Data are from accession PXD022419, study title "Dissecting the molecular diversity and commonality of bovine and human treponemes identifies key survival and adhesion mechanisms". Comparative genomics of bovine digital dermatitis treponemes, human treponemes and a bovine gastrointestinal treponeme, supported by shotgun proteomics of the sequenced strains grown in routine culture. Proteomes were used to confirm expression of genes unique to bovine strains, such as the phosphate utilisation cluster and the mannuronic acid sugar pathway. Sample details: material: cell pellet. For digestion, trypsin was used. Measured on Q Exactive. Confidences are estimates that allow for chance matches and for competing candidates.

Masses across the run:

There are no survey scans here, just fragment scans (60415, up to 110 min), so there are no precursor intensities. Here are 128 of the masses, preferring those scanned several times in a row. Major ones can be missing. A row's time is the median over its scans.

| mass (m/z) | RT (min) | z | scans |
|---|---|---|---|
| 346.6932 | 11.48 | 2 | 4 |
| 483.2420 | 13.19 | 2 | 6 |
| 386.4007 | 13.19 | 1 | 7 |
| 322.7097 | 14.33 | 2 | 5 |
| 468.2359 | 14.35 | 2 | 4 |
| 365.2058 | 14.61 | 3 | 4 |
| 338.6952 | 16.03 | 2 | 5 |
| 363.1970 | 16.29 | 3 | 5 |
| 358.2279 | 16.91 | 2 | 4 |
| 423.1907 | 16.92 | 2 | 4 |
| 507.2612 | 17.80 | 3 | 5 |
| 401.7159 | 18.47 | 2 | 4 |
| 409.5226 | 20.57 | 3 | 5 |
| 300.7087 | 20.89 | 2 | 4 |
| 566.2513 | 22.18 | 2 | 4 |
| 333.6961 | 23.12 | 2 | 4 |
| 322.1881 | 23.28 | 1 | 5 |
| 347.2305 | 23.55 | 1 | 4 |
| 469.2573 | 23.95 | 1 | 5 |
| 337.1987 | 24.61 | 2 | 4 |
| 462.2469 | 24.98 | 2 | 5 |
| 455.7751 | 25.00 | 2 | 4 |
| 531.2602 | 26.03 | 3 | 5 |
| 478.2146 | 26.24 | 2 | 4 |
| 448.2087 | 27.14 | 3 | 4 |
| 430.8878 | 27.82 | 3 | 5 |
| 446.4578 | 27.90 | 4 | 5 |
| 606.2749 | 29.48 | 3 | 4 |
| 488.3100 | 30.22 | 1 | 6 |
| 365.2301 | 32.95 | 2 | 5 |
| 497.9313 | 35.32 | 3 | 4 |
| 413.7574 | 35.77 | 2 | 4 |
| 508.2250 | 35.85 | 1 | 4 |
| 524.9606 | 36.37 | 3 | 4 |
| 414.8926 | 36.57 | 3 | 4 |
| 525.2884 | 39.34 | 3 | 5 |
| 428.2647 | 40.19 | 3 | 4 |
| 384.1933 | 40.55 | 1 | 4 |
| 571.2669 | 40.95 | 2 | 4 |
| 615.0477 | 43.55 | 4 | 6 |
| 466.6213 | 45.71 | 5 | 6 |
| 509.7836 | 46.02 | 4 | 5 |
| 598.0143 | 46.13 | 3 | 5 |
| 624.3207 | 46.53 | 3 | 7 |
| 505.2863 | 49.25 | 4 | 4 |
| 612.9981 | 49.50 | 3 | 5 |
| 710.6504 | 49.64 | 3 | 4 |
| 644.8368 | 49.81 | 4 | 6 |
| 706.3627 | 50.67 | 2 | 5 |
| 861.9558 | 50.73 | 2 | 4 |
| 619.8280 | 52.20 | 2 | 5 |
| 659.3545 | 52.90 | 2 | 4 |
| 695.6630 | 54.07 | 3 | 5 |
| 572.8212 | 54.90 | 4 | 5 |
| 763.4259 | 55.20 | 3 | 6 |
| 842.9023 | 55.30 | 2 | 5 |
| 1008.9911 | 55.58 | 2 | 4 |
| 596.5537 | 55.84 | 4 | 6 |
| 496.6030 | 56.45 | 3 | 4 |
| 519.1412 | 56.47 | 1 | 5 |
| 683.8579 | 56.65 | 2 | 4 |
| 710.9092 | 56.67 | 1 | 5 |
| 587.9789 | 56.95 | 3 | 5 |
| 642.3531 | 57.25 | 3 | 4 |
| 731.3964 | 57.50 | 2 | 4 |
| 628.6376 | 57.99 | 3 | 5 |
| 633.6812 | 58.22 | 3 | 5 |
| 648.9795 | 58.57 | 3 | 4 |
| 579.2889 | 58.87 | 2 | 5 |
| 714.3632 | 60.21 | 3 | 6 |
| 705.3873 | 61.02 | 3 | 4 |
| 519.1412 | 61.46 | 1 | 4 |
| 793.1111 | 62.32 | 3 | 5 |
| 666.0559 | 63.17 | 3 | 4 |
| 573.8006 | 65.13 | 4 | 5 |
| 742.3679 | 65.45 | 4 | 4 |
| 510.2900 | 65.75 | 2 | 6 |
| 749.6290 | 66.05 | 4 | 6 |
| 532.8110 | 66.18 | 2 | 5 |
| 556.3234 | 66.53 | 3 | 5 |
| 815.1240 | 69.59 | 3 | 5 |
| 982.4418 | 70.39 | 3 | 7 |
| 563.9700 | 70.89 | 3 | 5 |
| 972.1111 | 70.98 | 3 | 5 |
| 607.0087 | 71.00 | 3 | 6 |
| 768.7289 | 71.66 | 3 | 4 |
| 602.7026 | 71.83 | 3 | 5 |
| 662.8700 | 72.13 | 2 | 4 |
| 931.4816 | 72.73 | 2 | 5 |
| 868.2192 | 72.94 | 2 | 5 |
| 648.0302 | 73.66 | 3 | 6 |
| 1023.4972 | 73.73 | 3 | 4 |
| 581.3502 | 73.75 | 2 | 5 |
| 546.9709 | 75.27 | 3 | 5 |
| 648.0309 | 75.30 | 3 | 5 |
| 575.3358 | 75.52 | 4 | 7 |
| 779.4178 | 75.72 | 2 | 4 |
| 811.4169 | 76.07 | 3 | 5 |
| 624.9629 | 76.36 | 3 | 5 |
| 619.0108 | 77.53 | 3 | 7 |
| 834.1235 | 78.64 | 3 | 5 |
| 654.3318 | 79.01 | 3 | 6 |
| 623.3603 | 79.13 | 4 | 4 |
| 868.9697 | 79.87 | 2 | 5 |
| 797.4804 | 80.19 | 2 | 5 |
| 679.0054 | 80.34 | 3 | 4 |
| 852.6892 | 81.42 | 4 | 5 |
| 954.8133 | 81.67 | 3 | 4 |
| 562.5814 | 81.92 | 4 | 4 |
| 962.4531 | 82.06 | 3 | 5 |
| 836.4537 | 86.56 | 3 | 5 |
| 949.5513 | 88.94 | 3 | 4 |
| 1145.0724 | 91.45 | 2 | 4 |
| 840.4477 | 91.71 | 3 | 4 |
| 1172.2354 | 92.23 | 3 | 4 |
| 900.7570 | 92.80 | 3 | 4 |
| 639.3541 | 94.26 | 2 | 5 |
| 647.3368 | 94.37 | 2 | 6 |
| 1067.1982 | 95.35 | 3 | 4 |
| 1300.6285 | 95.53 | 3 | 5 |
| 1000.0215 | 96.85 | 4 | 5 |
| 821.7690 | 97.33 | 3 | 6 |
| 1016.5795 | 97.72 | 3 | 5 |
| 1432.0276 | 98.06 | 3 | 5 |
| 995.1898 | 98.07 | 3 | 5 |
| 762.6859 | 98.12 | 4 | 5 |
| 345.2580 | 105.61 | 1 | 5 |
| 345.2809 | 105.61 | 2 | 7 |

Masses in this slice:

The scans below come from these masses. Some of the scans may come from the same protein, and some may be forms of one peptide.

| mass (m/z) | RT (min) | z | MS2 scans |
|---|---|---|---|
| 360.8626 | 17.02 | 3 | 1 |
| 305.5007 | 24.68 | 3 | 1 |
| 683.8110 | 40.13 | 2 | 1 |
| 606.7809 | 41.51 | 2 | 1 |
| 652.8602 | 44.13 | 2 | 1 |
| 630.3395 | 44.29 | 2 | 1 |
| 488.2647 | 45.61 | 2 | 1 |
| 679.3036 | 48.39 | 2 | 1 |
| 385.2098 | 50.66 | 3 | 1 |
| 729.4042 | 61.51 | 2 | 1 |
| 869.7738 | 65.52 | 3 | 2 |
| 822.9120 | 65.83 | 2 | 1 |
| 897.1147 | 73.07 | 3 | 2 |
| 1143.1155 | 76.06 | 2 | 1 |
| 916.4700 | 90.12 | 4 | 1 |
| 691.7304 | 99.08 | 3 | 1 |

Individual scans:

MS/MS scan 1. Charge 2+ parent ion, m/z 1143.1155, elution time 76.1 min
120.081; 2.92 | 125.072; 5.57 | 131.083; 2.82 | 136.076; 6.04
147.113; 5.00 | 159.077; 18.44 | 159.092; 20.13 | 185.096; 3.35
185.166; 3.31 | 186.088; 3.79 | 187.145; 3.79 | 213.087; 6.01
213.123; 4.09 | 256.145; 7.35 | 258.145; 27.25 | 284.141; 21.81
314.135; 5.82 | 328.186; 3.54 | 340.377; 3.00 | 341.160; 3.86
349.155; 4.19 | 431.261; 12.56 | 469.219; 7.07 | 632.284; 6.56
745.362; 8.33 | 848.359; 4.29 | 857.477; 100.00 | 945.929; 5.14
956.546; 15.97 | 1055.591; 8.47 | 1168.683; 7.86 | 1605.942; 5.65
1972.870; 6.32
Shortlist:
- SAVIDPWGQYIVVPDTINGIK [90%]
Protein: Carbon-nitrogen family hydrolase (FUT82_01135, A0AAE6IRZ9, Treponema phagedenis)
Peak identities:
  147.113 y1
  431.261 y4
  857.477 y8
  956.546 y9
  1168.683 y11
  159.077 b2
  258.145 b3
  131.083 a2
  186.088 int GQ
  213.087 int DP
  256.145 int PW-CO
  284.141 int PW
  314.135 int PDT
  328.186 int VID
  341.160 int PWG
  469.219 int PWGQ
  632.284 int PWGQY
  136.076 Y immonium
  159.092 W immonium

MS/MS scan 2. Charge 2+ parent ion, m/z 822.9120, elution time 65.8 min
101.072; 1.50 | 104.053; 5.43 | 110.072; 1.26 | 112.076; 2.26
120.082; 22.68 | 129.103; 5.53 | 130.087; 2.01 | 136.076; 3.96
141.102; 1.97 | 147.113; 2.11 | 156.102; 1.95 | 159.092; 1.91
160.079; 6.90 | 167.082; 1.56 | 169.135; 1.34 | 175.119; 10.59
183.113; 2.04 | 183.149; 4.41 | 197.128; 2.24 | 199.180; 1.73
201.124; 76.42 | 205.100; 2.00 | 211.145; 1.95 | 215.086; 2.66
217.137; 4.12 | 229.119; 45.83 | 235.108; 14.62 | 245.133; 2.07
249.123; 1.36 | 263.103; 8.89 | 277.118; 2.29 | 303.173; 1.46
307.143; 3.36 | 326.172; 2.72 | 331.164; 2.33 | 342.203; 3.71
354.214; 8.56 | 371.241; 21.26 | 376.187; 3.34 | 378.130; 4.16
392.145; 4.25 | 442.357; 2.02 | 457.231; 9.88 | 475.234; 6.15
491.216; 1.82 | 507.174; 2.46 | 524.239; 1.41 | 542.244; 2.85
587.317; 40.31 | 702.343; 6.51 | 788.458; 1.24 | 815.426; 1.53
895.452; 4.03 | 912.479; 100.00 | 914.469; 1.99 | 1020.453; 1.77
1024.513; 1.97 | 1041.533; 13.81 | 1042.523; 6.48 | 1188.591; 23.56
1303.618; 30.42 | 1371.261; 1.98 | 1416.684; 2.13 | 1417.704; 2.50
Shortlist:
- DIIDFEPIDSEPVR [99%]
Protein: Putative PTS system fructose-specific EIIABC component (TPHV1_320017, A0A0B7GUS7, Treponema phagedenis)
Peak identities:
  175.119 y1
  371.241 y3
  587.317 y5
  702.343 y6
  815.426 y7
  912.479 y8
  1188.591 y10
  1303.618 y11
  229.119 b2
  342.203 b3
  457.231 b4
  354.214 y3-NH3
  895.452 y8-NH3
  201.124 a2
  169.135 int PV-CO
  183.149 int PI-CO
  197.128 int PV
  211.145 int PI
  235.108 int DF-CO
  249.123 int FE-CO
  263.103 int DF
  277.118 int FE
  326.172 int PID
  376.187 int IDF
  392.145 int DFE
  542.244 int PIDSE
  120.082 F immonium

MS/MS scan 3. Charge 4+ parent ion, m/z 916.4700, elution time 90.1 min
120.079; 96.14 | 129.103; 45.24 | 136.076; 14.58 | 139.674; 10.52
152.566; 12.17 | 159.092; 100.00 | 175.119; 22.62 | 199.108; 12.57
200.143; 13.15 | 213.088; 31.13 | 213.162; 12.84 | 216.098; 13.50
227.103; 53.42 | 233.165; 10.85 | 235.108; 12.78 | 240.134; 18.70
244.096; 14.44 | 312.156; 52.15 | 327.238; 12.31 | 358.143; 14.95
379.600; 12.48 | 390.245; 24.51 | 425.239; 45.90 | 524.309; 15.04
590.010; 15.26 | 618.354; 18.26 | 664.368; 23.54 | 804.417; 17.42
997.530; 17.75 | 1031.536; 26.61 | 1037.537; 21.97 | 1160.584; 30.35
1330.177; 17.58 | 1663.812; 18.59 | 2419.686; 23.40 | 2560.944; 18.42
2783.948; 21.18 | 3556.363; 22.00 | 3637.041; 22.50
Shortlist:
- EKPDVIVLPEMWNTSFIFENIENLADLDSKR [60%]
Protein: Carbon-nitrogen family hydrolase (FUT82_01135, A0AAE6IRZ9, Treponema phagedenis), if the peptide is right
Peak identities:
  175.119 y1
  390.245 y3
  618.354 y5
  804.417 y7
  1031.536 y9
  1160.584 y10
  1663.812 y14
  240.134 b2-H2O
  227.103 b4-NH3++
  664.368 b6-H2O
  213.088 int PD
  216.098 int NT
  235.108 int SF
  312.156 int PDV
  358.143 int PEM
  425.239 int PDVI
  524.309 int PDVIV
  120.079 F immonium
  159.092 W immonium

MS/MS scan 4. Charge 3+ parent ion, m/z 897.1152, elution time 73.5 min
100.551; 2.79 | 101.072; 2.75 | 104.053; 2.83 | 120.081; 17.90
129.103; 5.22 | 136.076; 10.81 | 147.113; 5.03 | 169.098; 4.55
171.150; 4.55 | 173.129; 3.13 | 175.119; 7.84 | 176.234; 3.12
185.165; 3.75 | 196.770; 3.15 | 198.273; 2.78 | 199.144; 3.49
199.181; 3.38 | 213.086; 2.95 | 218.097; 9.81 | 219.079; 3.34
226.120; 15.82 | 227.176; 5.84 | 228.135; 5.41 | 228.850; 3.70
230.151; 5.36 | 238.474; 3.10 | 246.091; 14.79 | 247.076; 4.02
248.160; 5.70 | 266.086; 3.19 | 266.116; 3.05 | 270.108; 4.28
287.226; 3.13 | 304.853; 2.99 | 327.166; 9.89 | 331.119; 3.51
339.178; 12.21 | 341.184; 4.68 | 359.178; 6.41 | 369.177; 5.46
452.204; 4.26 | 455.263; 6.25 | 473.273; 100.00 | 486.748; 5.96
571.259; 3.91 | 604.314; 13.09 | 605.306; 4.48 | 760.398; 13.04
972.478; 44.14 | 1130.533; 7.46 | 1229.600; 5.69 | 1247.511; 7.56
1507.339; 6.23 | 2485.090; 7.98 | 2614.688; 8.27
Shortlist: not identified

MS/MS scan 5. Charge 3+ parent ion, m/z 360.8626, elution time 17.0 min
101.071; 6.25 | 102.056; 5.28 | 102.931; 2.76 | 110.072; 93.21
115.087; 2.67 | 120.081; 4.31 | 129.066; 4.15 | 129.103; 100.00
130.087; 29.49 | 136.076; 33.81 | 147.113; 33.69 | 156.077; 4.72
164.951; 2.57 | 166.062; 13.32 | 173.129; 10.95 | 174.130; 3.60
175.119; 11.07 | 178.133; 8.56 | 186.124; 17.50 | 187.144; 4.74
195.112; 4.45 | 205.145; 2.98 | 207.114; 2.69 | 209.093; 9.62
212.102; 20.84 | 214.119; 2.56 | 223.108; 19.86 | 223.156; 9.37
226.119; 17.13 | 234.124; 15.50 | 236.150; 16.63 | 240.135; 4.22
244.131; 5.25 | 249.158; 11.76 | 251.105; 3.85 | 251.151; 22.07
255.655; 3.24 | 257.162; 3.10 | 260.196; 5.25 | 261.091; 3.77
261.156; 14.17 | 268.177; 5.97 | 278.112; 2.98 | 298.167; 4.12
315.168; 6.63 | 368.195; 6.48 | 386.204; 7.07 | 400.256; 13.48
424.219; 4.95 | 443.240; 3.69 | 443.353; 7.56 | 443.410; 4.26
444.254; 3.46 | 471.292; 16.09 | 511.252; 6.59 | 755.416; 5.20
Shortlist:
- AGKEIASYNK [99%]
Protein: Carbon-nitrogen family hydrolase (FUT82_01135, A0AAE6IRZ9, Treponema phagedenis)
Peak identities:
  147.113 y1
  261.156 y2
  424.219 y3
  511.252 y4
  129.066 b2
  257.162 b3
  386.204 b4
  129.103 y1-H2O
  130.087 y1-NH3
  244.131 y2-NH3
  240.135 b3-NH3
  368.195 b4-H2O
  101.071 a2
  315.168 int GKE
  102.056 E immonium
  136.076 Y immonium

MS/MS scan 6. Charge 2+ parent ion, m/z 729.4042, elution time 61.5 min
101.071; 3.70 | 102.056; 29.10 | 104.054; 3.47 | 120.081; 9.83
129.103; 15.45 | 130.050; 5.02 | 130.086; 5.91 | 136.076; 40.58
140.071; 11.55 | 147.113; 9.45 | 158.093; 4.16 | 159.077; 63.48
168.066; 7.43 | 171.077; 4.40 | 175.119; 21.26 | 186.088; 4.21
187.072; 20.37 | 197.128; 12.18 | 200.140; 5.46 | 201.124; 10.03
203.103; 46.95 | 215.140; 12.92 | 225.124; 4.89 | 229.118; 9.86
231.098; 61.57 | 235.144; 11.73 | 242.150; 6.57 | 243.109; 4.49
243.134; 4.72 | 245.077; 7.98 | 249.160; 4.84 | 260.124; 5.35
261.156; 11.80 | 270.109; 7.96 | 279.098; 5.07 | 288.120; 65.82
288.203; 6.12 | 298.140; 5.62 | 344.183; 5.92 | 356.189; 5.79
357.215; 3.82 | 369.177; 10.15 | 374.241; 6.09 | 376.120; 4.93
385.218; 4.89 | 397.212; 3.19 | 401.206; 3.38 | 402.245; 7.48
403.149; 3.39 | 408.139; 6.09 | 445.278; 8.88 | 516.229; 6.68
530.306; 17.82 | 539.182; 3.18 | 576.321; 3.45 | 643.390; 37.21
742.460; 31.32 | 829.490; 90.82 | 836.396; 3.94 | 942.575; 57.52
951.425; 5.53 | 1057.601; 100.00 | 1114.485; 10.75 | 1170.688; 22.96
Shortlist:
- TGEIDLSVIQNIR [99%]
Protein: Carbon-nitrogen family hydrolase (FUT82_01135, A0AAE6IRZ9, Treponema phagedenis)
Peak identities:
  175.119 y1
  288.203 y2
  402.245 y3
  530.306 y4
  643.390 y5
  742.460 y6
  829.490 y7
  942.575 y8
  1057.601 y9
  1170.688 y10
  159.077 b2
  288.120 b3
  401.206 b4
  516.229 b5
  158.093 y1-NH3
  385.218 y3-NH3
  270.109 b3-H2O
  260.124 a3
  187.072 int GE
  201.124 int LS
  215.140 int EI-CO
  225.124 int EI-H2O
  229.118 int ID
  242.150 int IQ
  243.109 int QN
  243.134 int EI
  101.071 Q immonium
  102.056 E immonium
Looks chimeric with: TEIYDEMMANLK, charge 2, m/z 729.34; its peaks: y1 147.113, b2 231.098, b3 344.183, y3 374.241, y4 445.278, y5 576.321, y7 836.396, y8 951.425, y9 1114.485

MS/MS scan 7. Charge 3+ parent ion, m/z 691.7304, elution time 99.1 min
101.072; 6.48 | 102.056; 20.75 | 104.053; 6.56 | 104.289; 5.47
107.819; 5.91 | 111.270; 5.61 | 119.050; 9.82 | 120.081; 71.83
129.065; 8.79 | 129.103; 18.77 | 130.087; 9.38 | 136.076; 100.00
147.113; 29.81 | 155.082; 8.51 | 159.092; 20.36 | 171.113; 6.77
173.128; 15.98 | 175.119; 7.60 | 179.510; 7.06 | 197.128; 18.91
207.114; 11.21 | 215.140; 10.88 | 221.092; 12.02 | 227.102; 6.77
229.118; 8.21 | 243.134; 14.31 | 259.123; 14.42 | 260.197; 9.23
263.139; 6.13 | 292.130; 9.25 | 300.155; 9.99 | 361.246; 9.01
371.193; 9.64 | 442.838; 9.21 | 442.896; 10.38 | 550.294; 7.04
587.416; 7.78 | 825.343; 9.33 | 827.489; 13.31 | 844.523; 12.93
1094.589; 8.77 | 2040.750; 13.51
Shortlist: none found

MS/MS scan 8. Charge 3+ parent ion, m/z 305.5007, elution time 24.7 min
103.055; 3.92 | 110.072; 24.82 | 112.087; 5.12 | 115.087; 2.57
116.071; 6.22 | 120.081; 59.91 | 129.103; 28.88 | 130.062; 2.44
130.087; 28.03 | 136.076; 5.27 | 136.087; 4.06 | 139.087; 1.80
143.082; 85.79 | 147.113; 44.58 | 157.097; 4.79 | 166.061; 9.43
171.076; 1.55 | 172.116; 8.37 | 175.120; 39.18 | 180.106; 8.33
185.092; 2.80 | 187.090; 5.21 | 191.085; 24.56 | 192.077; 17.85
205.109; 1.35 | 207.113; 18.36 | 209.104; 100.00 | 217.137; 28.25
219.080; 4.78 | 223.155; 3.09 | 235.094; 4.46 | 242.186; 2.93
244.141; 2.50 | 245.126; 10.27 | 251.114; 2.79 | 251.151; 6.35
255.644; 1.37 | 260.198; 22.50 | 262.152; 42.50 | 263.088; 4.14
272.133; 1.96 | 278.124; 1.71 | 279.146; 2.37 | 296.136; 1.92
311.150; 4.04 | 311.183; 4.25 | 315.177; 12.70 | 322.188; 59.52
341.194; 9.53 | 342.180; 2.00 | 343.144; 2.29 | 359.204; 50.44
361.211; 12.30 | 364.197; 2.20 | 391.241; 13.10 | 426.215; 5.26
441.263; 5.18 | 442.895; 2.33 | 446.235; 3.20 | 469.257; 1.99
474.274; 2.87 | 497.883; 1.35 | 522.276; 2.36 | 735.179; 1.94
Shortlist:
- AHLFSPSR [99%]
Protein: Carbon-nitrogen family hydrolase (FUT82_01135, A0AAE6IRZ9, Treponema phagedenis)
Peak identities:
  175.120 y1
  262.152 y2
  359.204 y3
  180.106 y3++
  446.235 y4
  209.104 b2
  322.188 b3
  469.257 b4
  244.141 y2-H2O
  245.126 y2-NH3
  341.194 y3-H2O
  342.180 y3-NH3
  441.263 a4
  157.097 int SP-CO
  185.092 int SP
  223.155 int HL-CO
  251.151 int HL
  110.072 H immonium
  112.087 R-NH3 immonium
  120.081 F immonium

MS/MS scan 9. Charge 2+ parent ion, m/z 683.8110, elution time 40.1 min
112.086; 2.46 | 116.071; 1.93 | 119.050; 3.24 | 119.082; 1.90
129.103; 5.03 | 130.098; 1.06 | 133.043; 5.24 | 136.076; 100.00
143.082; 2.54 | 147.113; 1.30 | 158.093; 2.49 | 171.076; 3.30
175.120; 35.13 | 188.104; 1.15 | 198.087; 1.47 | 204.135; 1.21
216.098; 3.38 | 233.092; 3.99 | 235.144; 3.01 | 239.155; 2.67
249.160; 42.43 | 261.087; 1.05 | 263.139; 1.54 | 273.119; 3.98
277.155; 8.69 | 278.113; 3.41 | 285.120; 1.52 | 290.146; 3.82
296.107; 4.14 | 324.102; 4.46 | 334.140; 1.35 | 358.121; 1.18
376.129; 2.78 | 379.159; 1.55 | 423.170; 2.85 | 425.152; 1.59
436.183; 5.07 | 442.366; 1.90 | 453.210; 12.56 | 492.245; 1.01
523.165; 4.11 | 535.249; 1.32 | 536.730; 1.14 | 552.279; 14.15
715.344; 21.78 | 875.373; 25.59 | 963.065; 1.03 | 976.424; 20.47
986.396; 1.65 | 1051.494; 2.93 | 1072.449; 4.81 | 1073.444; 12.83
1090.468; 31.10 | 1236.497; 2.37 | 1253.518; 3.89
Shortlist:
- LYNTC[Carbamidomethyl]YVYDR [99%]
Protein: Carbon-nitrogen family hydrolase (FUT82_01135, A0AAE6IRZ9, Treponema phagedenis)
Peak identities:
  175.120 y1
  290.146 y2
  453.210 y3
  552.279 y4
  715.344 y5
  875.373 y6
  976.424 y7
  1090.468 y8
  1253.518 y9
  277.155 b2
  492.245 b4
  158.093 y1-NH3
  273.119 y2-NH3
  436.183 y3-NH3
  535.249 y4-NH3
  1072.449 y8-H2O
  1073.444 y8-NH3
  536.730 y8-H2O++
  1236.497 y9-NH3
  249.160 a2
  188.104 int NT-CO
  198.087 int NT-H2O
  216.098 int NT
  235.144 int YV-CO
  263.139 int YV
  278.113 int YN
  296.107 int C[Carbamidomethyl]Y-CO
  324.102 int C[Carbamidomethyl]Y
  358.121 int NTC[Carbamidomethyl]-H2O
  376.129 int NTC[Carbamidomethyl]
  423.170 int C[Carbamidomethyl]YV
  425.152 int TC[Carbamidomethyl]Y
  112.086 R-NH3 immonium
  133.043 C(cam) immonium
  136.076 Y immonium

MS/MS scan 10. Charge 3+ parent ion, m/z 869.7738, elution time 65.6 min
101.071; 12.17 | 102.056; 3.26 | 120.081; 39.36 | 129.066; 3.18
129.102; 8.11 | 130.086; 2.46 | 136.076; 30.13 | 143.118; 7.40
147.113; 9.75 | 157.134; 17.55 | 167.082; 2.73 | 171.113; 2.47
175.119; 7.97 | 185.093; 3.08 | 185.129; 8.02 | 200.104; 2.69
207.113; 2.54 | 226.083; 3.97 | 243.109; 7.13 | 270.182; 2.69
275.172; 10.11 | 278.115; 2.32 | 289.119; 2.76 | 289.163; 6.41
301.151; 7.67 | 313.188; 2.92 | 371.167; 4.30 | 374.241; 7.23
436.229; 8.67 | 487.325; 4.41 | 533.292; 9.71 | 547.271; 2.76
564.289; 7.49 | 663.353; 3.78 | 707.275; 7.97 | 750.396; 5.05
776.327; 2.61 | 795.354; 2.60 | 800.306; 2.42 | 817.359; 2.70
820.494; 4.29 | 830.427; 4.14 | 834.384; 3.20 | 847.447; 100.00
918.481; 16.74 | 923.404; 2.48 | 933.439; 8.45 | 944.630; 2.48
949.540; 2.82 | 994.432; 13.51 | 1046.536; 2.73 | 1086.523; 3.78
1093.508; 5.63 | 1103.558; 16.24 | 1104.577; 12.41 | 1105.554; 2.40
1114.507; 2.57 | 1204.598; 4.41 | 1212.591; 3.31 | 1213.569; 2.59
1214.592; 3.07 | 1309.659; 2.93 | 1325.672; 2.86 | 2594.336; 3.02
Shortlist:
- AIENQMFVVAVNSTGQAPSVQFGGR [99%]
Protein: Carbon-nitrogen family hydrolase (FUT82_01135, A0AAE6IRZ9, Treponema phagedenis)
Peak identities:
  175.119 y1
  289.163 y3
  436.229 y4
  564.289 y5
  663.353 y6
  750.396 y7
  847.447 y8
  918.481 y9
  1046.536 y10
  1204.598 y12
  185.129 b2
  834.384 b7
  933.439 b8
  1103.558 b10
  547.271 y5-NH3
  830.427 y8-NH3
  817.359 b7-NH3
  1086.523 b10-NH3
  157.134 a2
  143.118 int VA-CO
  167.082 int PS-H2O
  171.113 int VA
  185.093 int PS
  200.104 int QA
  243.109 int NQ
  270.182 int VVA
  301.151 int VNS
  101.071 Q immonium
  102.056 E immonium
  120.081 F immonium

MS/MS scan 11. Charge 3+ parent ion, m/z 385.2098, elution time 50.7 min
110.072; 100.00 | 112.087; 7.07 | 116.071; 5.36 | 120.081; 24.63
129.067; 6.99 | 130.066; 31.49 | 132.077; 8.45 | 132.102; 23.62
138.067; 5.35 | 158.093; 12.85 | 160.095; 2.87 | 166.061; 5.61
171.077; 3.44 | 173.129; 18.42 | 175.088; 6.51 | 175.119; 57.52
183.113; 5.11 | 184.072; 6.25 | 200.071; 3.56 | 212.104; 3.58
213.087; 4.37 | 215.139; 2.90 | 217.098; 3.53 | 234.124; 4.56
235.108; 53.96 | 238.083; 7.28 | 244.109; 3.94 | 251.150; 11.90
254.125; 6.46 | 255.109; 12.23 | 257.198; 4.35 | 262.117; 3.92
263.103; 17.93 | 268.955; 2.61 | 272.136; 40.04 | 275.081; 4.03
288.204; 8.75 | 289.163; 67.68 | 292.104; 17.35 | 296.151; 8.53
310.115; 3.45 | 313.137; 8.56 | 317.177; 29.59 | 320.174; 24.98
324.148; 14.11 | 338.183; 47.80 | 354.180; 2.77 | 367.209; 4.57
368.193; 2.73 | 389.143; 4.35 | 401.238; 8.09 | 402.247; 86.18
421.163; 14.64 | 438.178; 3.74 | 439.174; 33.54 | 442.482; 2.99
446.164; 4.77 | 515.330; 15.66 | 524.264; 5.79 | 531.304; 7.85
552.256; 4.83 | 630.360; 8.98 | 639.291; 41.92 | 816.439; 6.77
Shortlist:
- SLHWDILNR [99%]
Protein: Carbon-nitrogen family hydrolase (FUT82_01135, A0AAE6IRZ9, Treponema phagedenis)
Peak identities:
  175.119 y1
  289.163 y2
  402.247 y3
  515.330 y4
  630.360 y5
  816.439 y6
  338.183 b3
  524.264 b4
  639.291 b5
  158.093 y1-NH3
  272.136 y2-NH3
  183.113 b2-H2O
  320.174 b3-H2O
  173.129 a2
  251.150 int LH
  296.151 int HW-CO
  324.148 int HW
  439.174 int HWD
  552.256 int LHWD
  110.072 H immonium
  112.087 R-NH3 immonium

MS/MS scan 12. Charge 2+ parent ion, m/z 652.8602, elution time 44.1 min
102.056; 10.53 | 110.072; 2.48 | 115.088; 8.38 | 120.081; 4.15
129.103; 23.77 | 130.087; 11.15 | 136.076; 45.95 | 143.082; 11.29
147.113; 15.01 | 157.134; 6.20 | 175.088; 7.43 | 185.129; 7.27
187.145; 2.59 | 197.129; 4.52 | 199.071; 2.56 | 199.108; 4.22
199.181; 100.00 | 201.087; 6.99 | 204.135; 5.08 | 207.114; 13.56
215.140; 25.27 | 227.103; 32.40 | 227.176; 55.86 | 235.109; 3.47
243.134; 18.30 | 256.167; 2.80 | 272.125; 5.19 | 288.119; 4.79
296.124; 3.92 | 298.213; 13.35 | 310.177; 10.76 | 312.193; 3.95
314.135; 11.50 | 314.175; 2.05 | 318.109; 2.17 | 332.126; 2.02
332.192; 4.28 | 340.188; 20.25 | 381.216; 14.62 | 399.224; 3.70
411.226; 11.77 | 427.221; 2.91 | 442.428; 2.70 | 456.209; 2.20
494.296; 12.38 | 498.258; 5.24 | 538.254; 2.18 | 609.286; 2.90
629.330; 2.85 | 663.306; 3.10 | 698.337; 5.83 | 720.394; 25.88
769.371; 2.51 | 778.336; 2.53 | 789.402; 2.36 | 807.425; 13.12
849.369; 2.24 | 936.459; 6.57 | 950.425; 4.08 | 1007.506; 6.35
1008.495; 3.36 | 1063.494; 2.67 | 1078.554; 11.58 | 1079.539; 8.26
Shortlist:
- LLAAESPEIAYK [99%]
Protein: Putative PTS system fructose-specific EIIABC component (TPHV1_320017, A0A0B7GUS7, Treponema phagedenis)
Peak identities:
  147.113 y1
  310.177 y2
  381.216 y3
  494.296 y4
  720.394 y6
  807.425 y7
  1007.506 y9
  1078.554 y10
  227.176 b2
  298.213 b3
  129.103 y1-H2O
  130.087 y1-NH3
  199.181 a2
  115.088 int AA-CO
  143.082 int AA
  157.134 int LA-CO
  185.129 int LA
  199.108 int PE-CO
  201.087 int AE
  207.114 int AY-CO
  215.140 int EI-CO
  227.103 int PE
  235.109 int AY
  243.134 int EI
  256.167 int LAA
  272.125 int AAE
  288.119 int AES
  296.124 int ESP-H2O
  314.135 int ESP
  314.175 int EIA
  340.188 int PEI
  411.226 int PEIA
  427.221 int SPEI
  102.056 E immonium
  136.076 Y immonium

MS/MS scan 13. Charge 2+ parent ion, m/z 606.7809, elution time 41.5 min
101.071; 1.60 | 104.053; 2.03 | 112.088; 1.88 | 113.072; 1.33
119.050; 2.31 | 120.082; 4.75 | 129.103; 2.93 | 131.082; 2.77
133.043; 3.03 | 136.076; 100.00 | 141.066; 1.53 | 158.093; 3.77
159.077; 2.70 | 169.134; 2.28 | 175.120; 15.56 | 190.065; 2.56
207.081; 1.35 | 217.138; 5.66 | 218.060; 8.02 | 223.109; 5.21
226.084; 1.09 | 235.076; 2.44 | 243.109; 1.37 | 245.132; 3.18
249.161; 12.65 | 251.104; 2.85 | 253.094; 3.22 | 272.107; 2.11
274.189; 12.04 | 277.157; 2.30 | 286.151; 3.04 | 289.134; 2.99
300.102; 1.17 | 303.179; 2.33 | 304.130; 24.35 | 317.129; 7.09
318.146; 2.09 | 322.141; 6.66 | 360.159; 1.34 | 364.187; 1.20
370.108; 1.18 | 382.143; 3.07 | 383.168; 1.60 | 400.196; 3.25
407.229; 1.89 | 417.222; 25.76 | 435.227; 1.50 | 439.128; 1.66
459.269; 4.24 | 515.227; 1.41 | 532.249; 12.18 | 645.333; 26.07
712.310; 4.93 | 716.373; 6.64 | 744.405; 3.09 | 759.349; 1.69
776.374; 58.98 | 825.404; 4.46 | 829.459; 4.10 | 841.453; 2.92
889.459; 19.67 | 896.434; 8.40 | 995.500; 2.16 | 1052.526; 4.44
Shortlist:
- C[Carbamidomethyl]GVAIC[Carbamidomethyl]YDVR [99%]
Protein: Carbon-nitrogen family hydrolase (FUT82_01135, A0AAE6IRZ9, Treponema phagedenis)
Peak identities:
  175.120 y1
  274.189 y2
  712.310 y5
  825.404 y6
  896.434 y7
  995.500 y8
  1052.526 y9
  218.060 b2
  317.129 b3
  158.093 y1-NH3
  133.043 a1
  190.065 a2
  289.134 a3
  439.128 int C[Carbamidomethyl]YD
  112.088 R-NH3 immonium
  136.076 Y immonium
Looks chimeric with: ASYIMLDNQR, charge 2, m/z 605.80; its peaks: b2 159.077, y2 303.179, b3 322.141, y3 417.222, b4 435.227, y4 532.249, y5 645.333, y6 776.374, y7 889.459

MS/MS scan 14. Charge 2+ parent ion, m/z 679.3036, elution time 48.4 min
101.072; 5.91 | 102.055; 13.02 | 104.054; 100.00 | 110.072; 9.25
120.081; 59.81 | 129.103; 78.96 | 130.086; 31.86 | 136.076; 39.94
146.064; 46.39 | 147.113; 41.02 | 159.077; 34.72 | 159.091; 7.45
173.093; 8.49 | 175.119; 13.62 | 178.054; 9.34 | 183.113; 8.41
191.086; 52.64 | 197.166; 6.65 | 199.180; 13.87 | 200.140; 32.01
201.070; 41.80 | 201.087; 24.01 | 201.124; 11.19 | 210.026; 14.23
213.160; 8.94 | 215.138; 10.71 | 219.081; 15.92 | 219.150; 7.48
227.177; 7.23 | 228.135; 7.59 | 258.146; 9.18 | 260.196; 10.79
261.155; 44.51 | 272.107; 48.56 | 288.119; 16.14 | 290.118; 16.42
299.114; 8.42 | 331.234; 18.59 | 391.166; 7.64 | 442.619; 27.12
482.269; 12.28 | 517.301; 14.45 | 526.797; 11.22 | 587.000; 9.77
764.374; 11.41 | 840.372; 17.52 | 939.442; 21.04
Shortlist: unknown

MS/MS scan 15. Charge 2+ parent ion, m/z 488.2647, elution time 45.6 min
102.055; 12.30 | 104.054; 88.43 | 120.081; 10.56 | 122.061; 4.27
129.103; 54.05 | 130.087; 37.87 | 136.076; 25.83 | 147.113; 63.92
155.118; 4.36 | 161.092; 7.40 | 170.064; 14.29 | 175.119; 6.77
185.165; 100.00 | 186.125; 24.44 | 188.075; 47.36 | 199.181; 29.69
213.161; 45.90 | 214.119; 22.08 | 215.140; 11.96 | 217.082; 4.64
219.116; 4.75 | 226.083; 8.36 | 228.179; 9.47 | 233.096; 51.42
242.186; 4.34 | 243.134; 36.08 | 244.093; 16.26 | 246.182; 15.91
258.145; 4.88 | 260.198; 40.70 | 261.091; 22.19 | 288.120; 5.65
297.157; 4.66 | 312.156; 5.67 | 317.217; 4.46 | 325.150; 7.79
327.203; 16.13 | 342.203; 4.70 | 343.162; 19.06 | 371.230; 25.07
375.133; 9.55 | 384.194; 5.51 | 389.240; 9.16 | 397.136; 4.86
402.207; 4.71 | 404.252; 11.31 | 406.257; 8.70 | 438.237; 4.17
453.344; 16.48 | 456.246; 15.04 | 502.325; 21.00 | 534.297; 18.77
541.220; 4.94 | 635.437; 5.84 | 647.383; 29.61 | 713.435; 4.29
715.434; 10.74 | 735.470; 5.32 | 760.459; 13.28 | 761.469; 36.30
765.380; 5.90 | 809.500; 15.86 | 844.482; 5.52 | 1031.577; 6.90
Shortlist: no confident match

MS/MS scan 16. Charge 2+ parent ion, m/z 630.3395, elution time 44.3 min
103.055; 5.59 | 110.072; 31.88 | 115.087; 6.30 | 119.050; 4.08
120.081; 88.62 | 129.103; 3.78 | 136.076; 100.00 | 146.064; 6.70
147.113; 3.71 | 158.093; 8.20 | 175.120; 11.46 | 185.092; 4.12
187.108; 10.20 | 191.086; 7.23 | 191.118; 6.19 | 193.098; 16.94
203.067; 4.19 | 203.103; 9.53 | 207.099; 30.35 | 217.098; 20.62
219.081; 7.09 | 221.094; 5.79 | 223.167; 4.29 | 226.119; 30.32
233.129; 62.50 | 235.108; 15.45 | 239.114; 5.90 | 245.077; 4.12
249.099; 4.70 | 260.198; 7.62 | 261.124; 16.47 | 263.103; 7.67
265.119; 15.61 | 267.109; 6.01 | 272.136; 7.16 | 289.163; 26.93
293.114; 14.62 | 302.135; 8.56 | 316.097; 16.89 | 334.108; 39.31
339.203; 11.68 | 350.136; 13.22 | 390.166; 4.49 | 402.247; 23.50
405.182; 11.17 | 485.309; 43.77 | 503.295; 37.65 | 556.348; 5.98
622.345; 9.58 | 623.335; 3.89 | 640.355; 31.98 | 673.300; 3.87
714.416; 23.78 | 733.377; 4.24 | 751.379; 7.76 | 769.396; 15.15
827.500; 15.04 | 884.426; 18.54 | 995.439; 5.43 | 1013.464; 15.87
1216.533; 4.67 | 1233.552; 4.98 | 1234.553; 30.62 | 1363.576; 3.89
Shortlist:
- MSDVLGTAPQIK [99%]
Protein: Putative PTS system fructose-specific EIIABC component (TPHV1_320017, A0A0B7GUS7, Treponema phagedenis)
Peak identities:
  147.113 y1
  260.198 y2
  485.309 y4
  556.348 y5
  714.416 y7
  827.500 y8
  219.081 b2
  334.108 b3
  129.103 y1-H2O
  316.097 b3-H2O
  191.086 a2
Looks chimeric with: FDPYEGYEDEHTIGGR, charge 3, m/z 628.94; its peaks: y1 175.120, b2 263.103, y3 289.163, y4 402.247, y5 503.295, y6 640.355, y7 769.396, y8 884.426, y9 1013.464, y11 1233.552

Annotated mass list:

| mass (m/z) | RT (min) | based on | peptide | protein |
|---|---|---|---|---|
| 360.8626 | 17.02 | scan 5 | AGKEIASYNK | Carbon-nitrogen family hydrolase (A0AAE6IRZ9) |
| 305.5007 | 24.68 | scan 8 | AHLFSPSR | Carbon-nitrogen family hydrolase (A0AAE6IRZ9) |
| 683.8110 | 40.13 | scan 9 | LYNTC[Carbamidomethyl]YVYDR | Carbon-nitrogen family hydrolase (A0AAE6IRZ9) |
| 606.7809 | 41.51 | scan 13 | C[Carbamidomethyl]GVAIC[Carbamidomethyl]YDVR | Carbon-nitrogen family hydrolase (A0AAE6IRZ9) |
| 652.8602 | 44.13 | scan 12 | LLAAESPEIAYK | Putative PTS system fructose-specific EIIABC component (A0A0B7GUS7) |
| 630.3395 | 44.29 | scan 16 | MSDVLGTAPQIK | Putative PTS system fructose-specific EIIABC component (A0A0B7GUS7) |
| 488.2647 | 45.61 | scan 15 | unlabelled | - |
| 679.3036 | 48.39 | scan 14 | unlabelled | - |
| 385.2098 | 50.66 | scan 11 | SLHWDILNR | Carbon-nitrogen family hydrolase (A0AAE6IRZ9) |
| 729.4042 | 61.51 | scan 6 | TGEIDLSVIQNIR | Carbon-nitrogen family hydrolase (A0AAE6IRZ9) |
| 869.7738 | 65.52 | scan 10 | AIENQMFVVAVNSTGQAPSVQFGGR | Carbon-nitrogen family hydrolase (A0AAE6IRZ9) |
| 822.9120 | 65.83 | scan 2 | DIIDFEPIDSEPVR | Putative PTS system fructose-specific EIIABC component (A0A0B7GUS7) |
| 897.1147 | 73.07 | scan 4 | unlabelled | - |
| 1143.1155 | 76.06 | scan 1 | SAVIDPWGQYIVVPDTINGIK | Carbon-nitrogen family hydrolase (A0AAE6IRZ9) |
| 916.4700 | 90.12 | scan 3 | EKPDVIVLPEMWNTSFIFENIENLADLDSKR (uncertain) | Carbon-nitrogen family hydrolase (A0AAE6IRZ9), if the peptide is right |
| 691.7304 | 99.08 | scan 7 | unlabelled | - |

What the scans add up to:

- Scans 1, 5, 6, 8, 9, 10, 11 and 13: 8 peptides of Carbon-nitrogen family hydrolase (FUT82_01135, A0AAE6IRZ9, Treponema phagedenis). These scans cover residues 91-118, 139-148, 175-183 and 186-244 of its 258 residues. Scan 3 may belong here too.
- Scans 2, 12 and 16: 3 peptides of Putative PTS system fructose-specific EIIABC component (TPHV1_320017, A0A0B7GUS7, Treponema phagedenis). These scans cover residues 93-104, 151-164 and 199-210 of its 217 residues.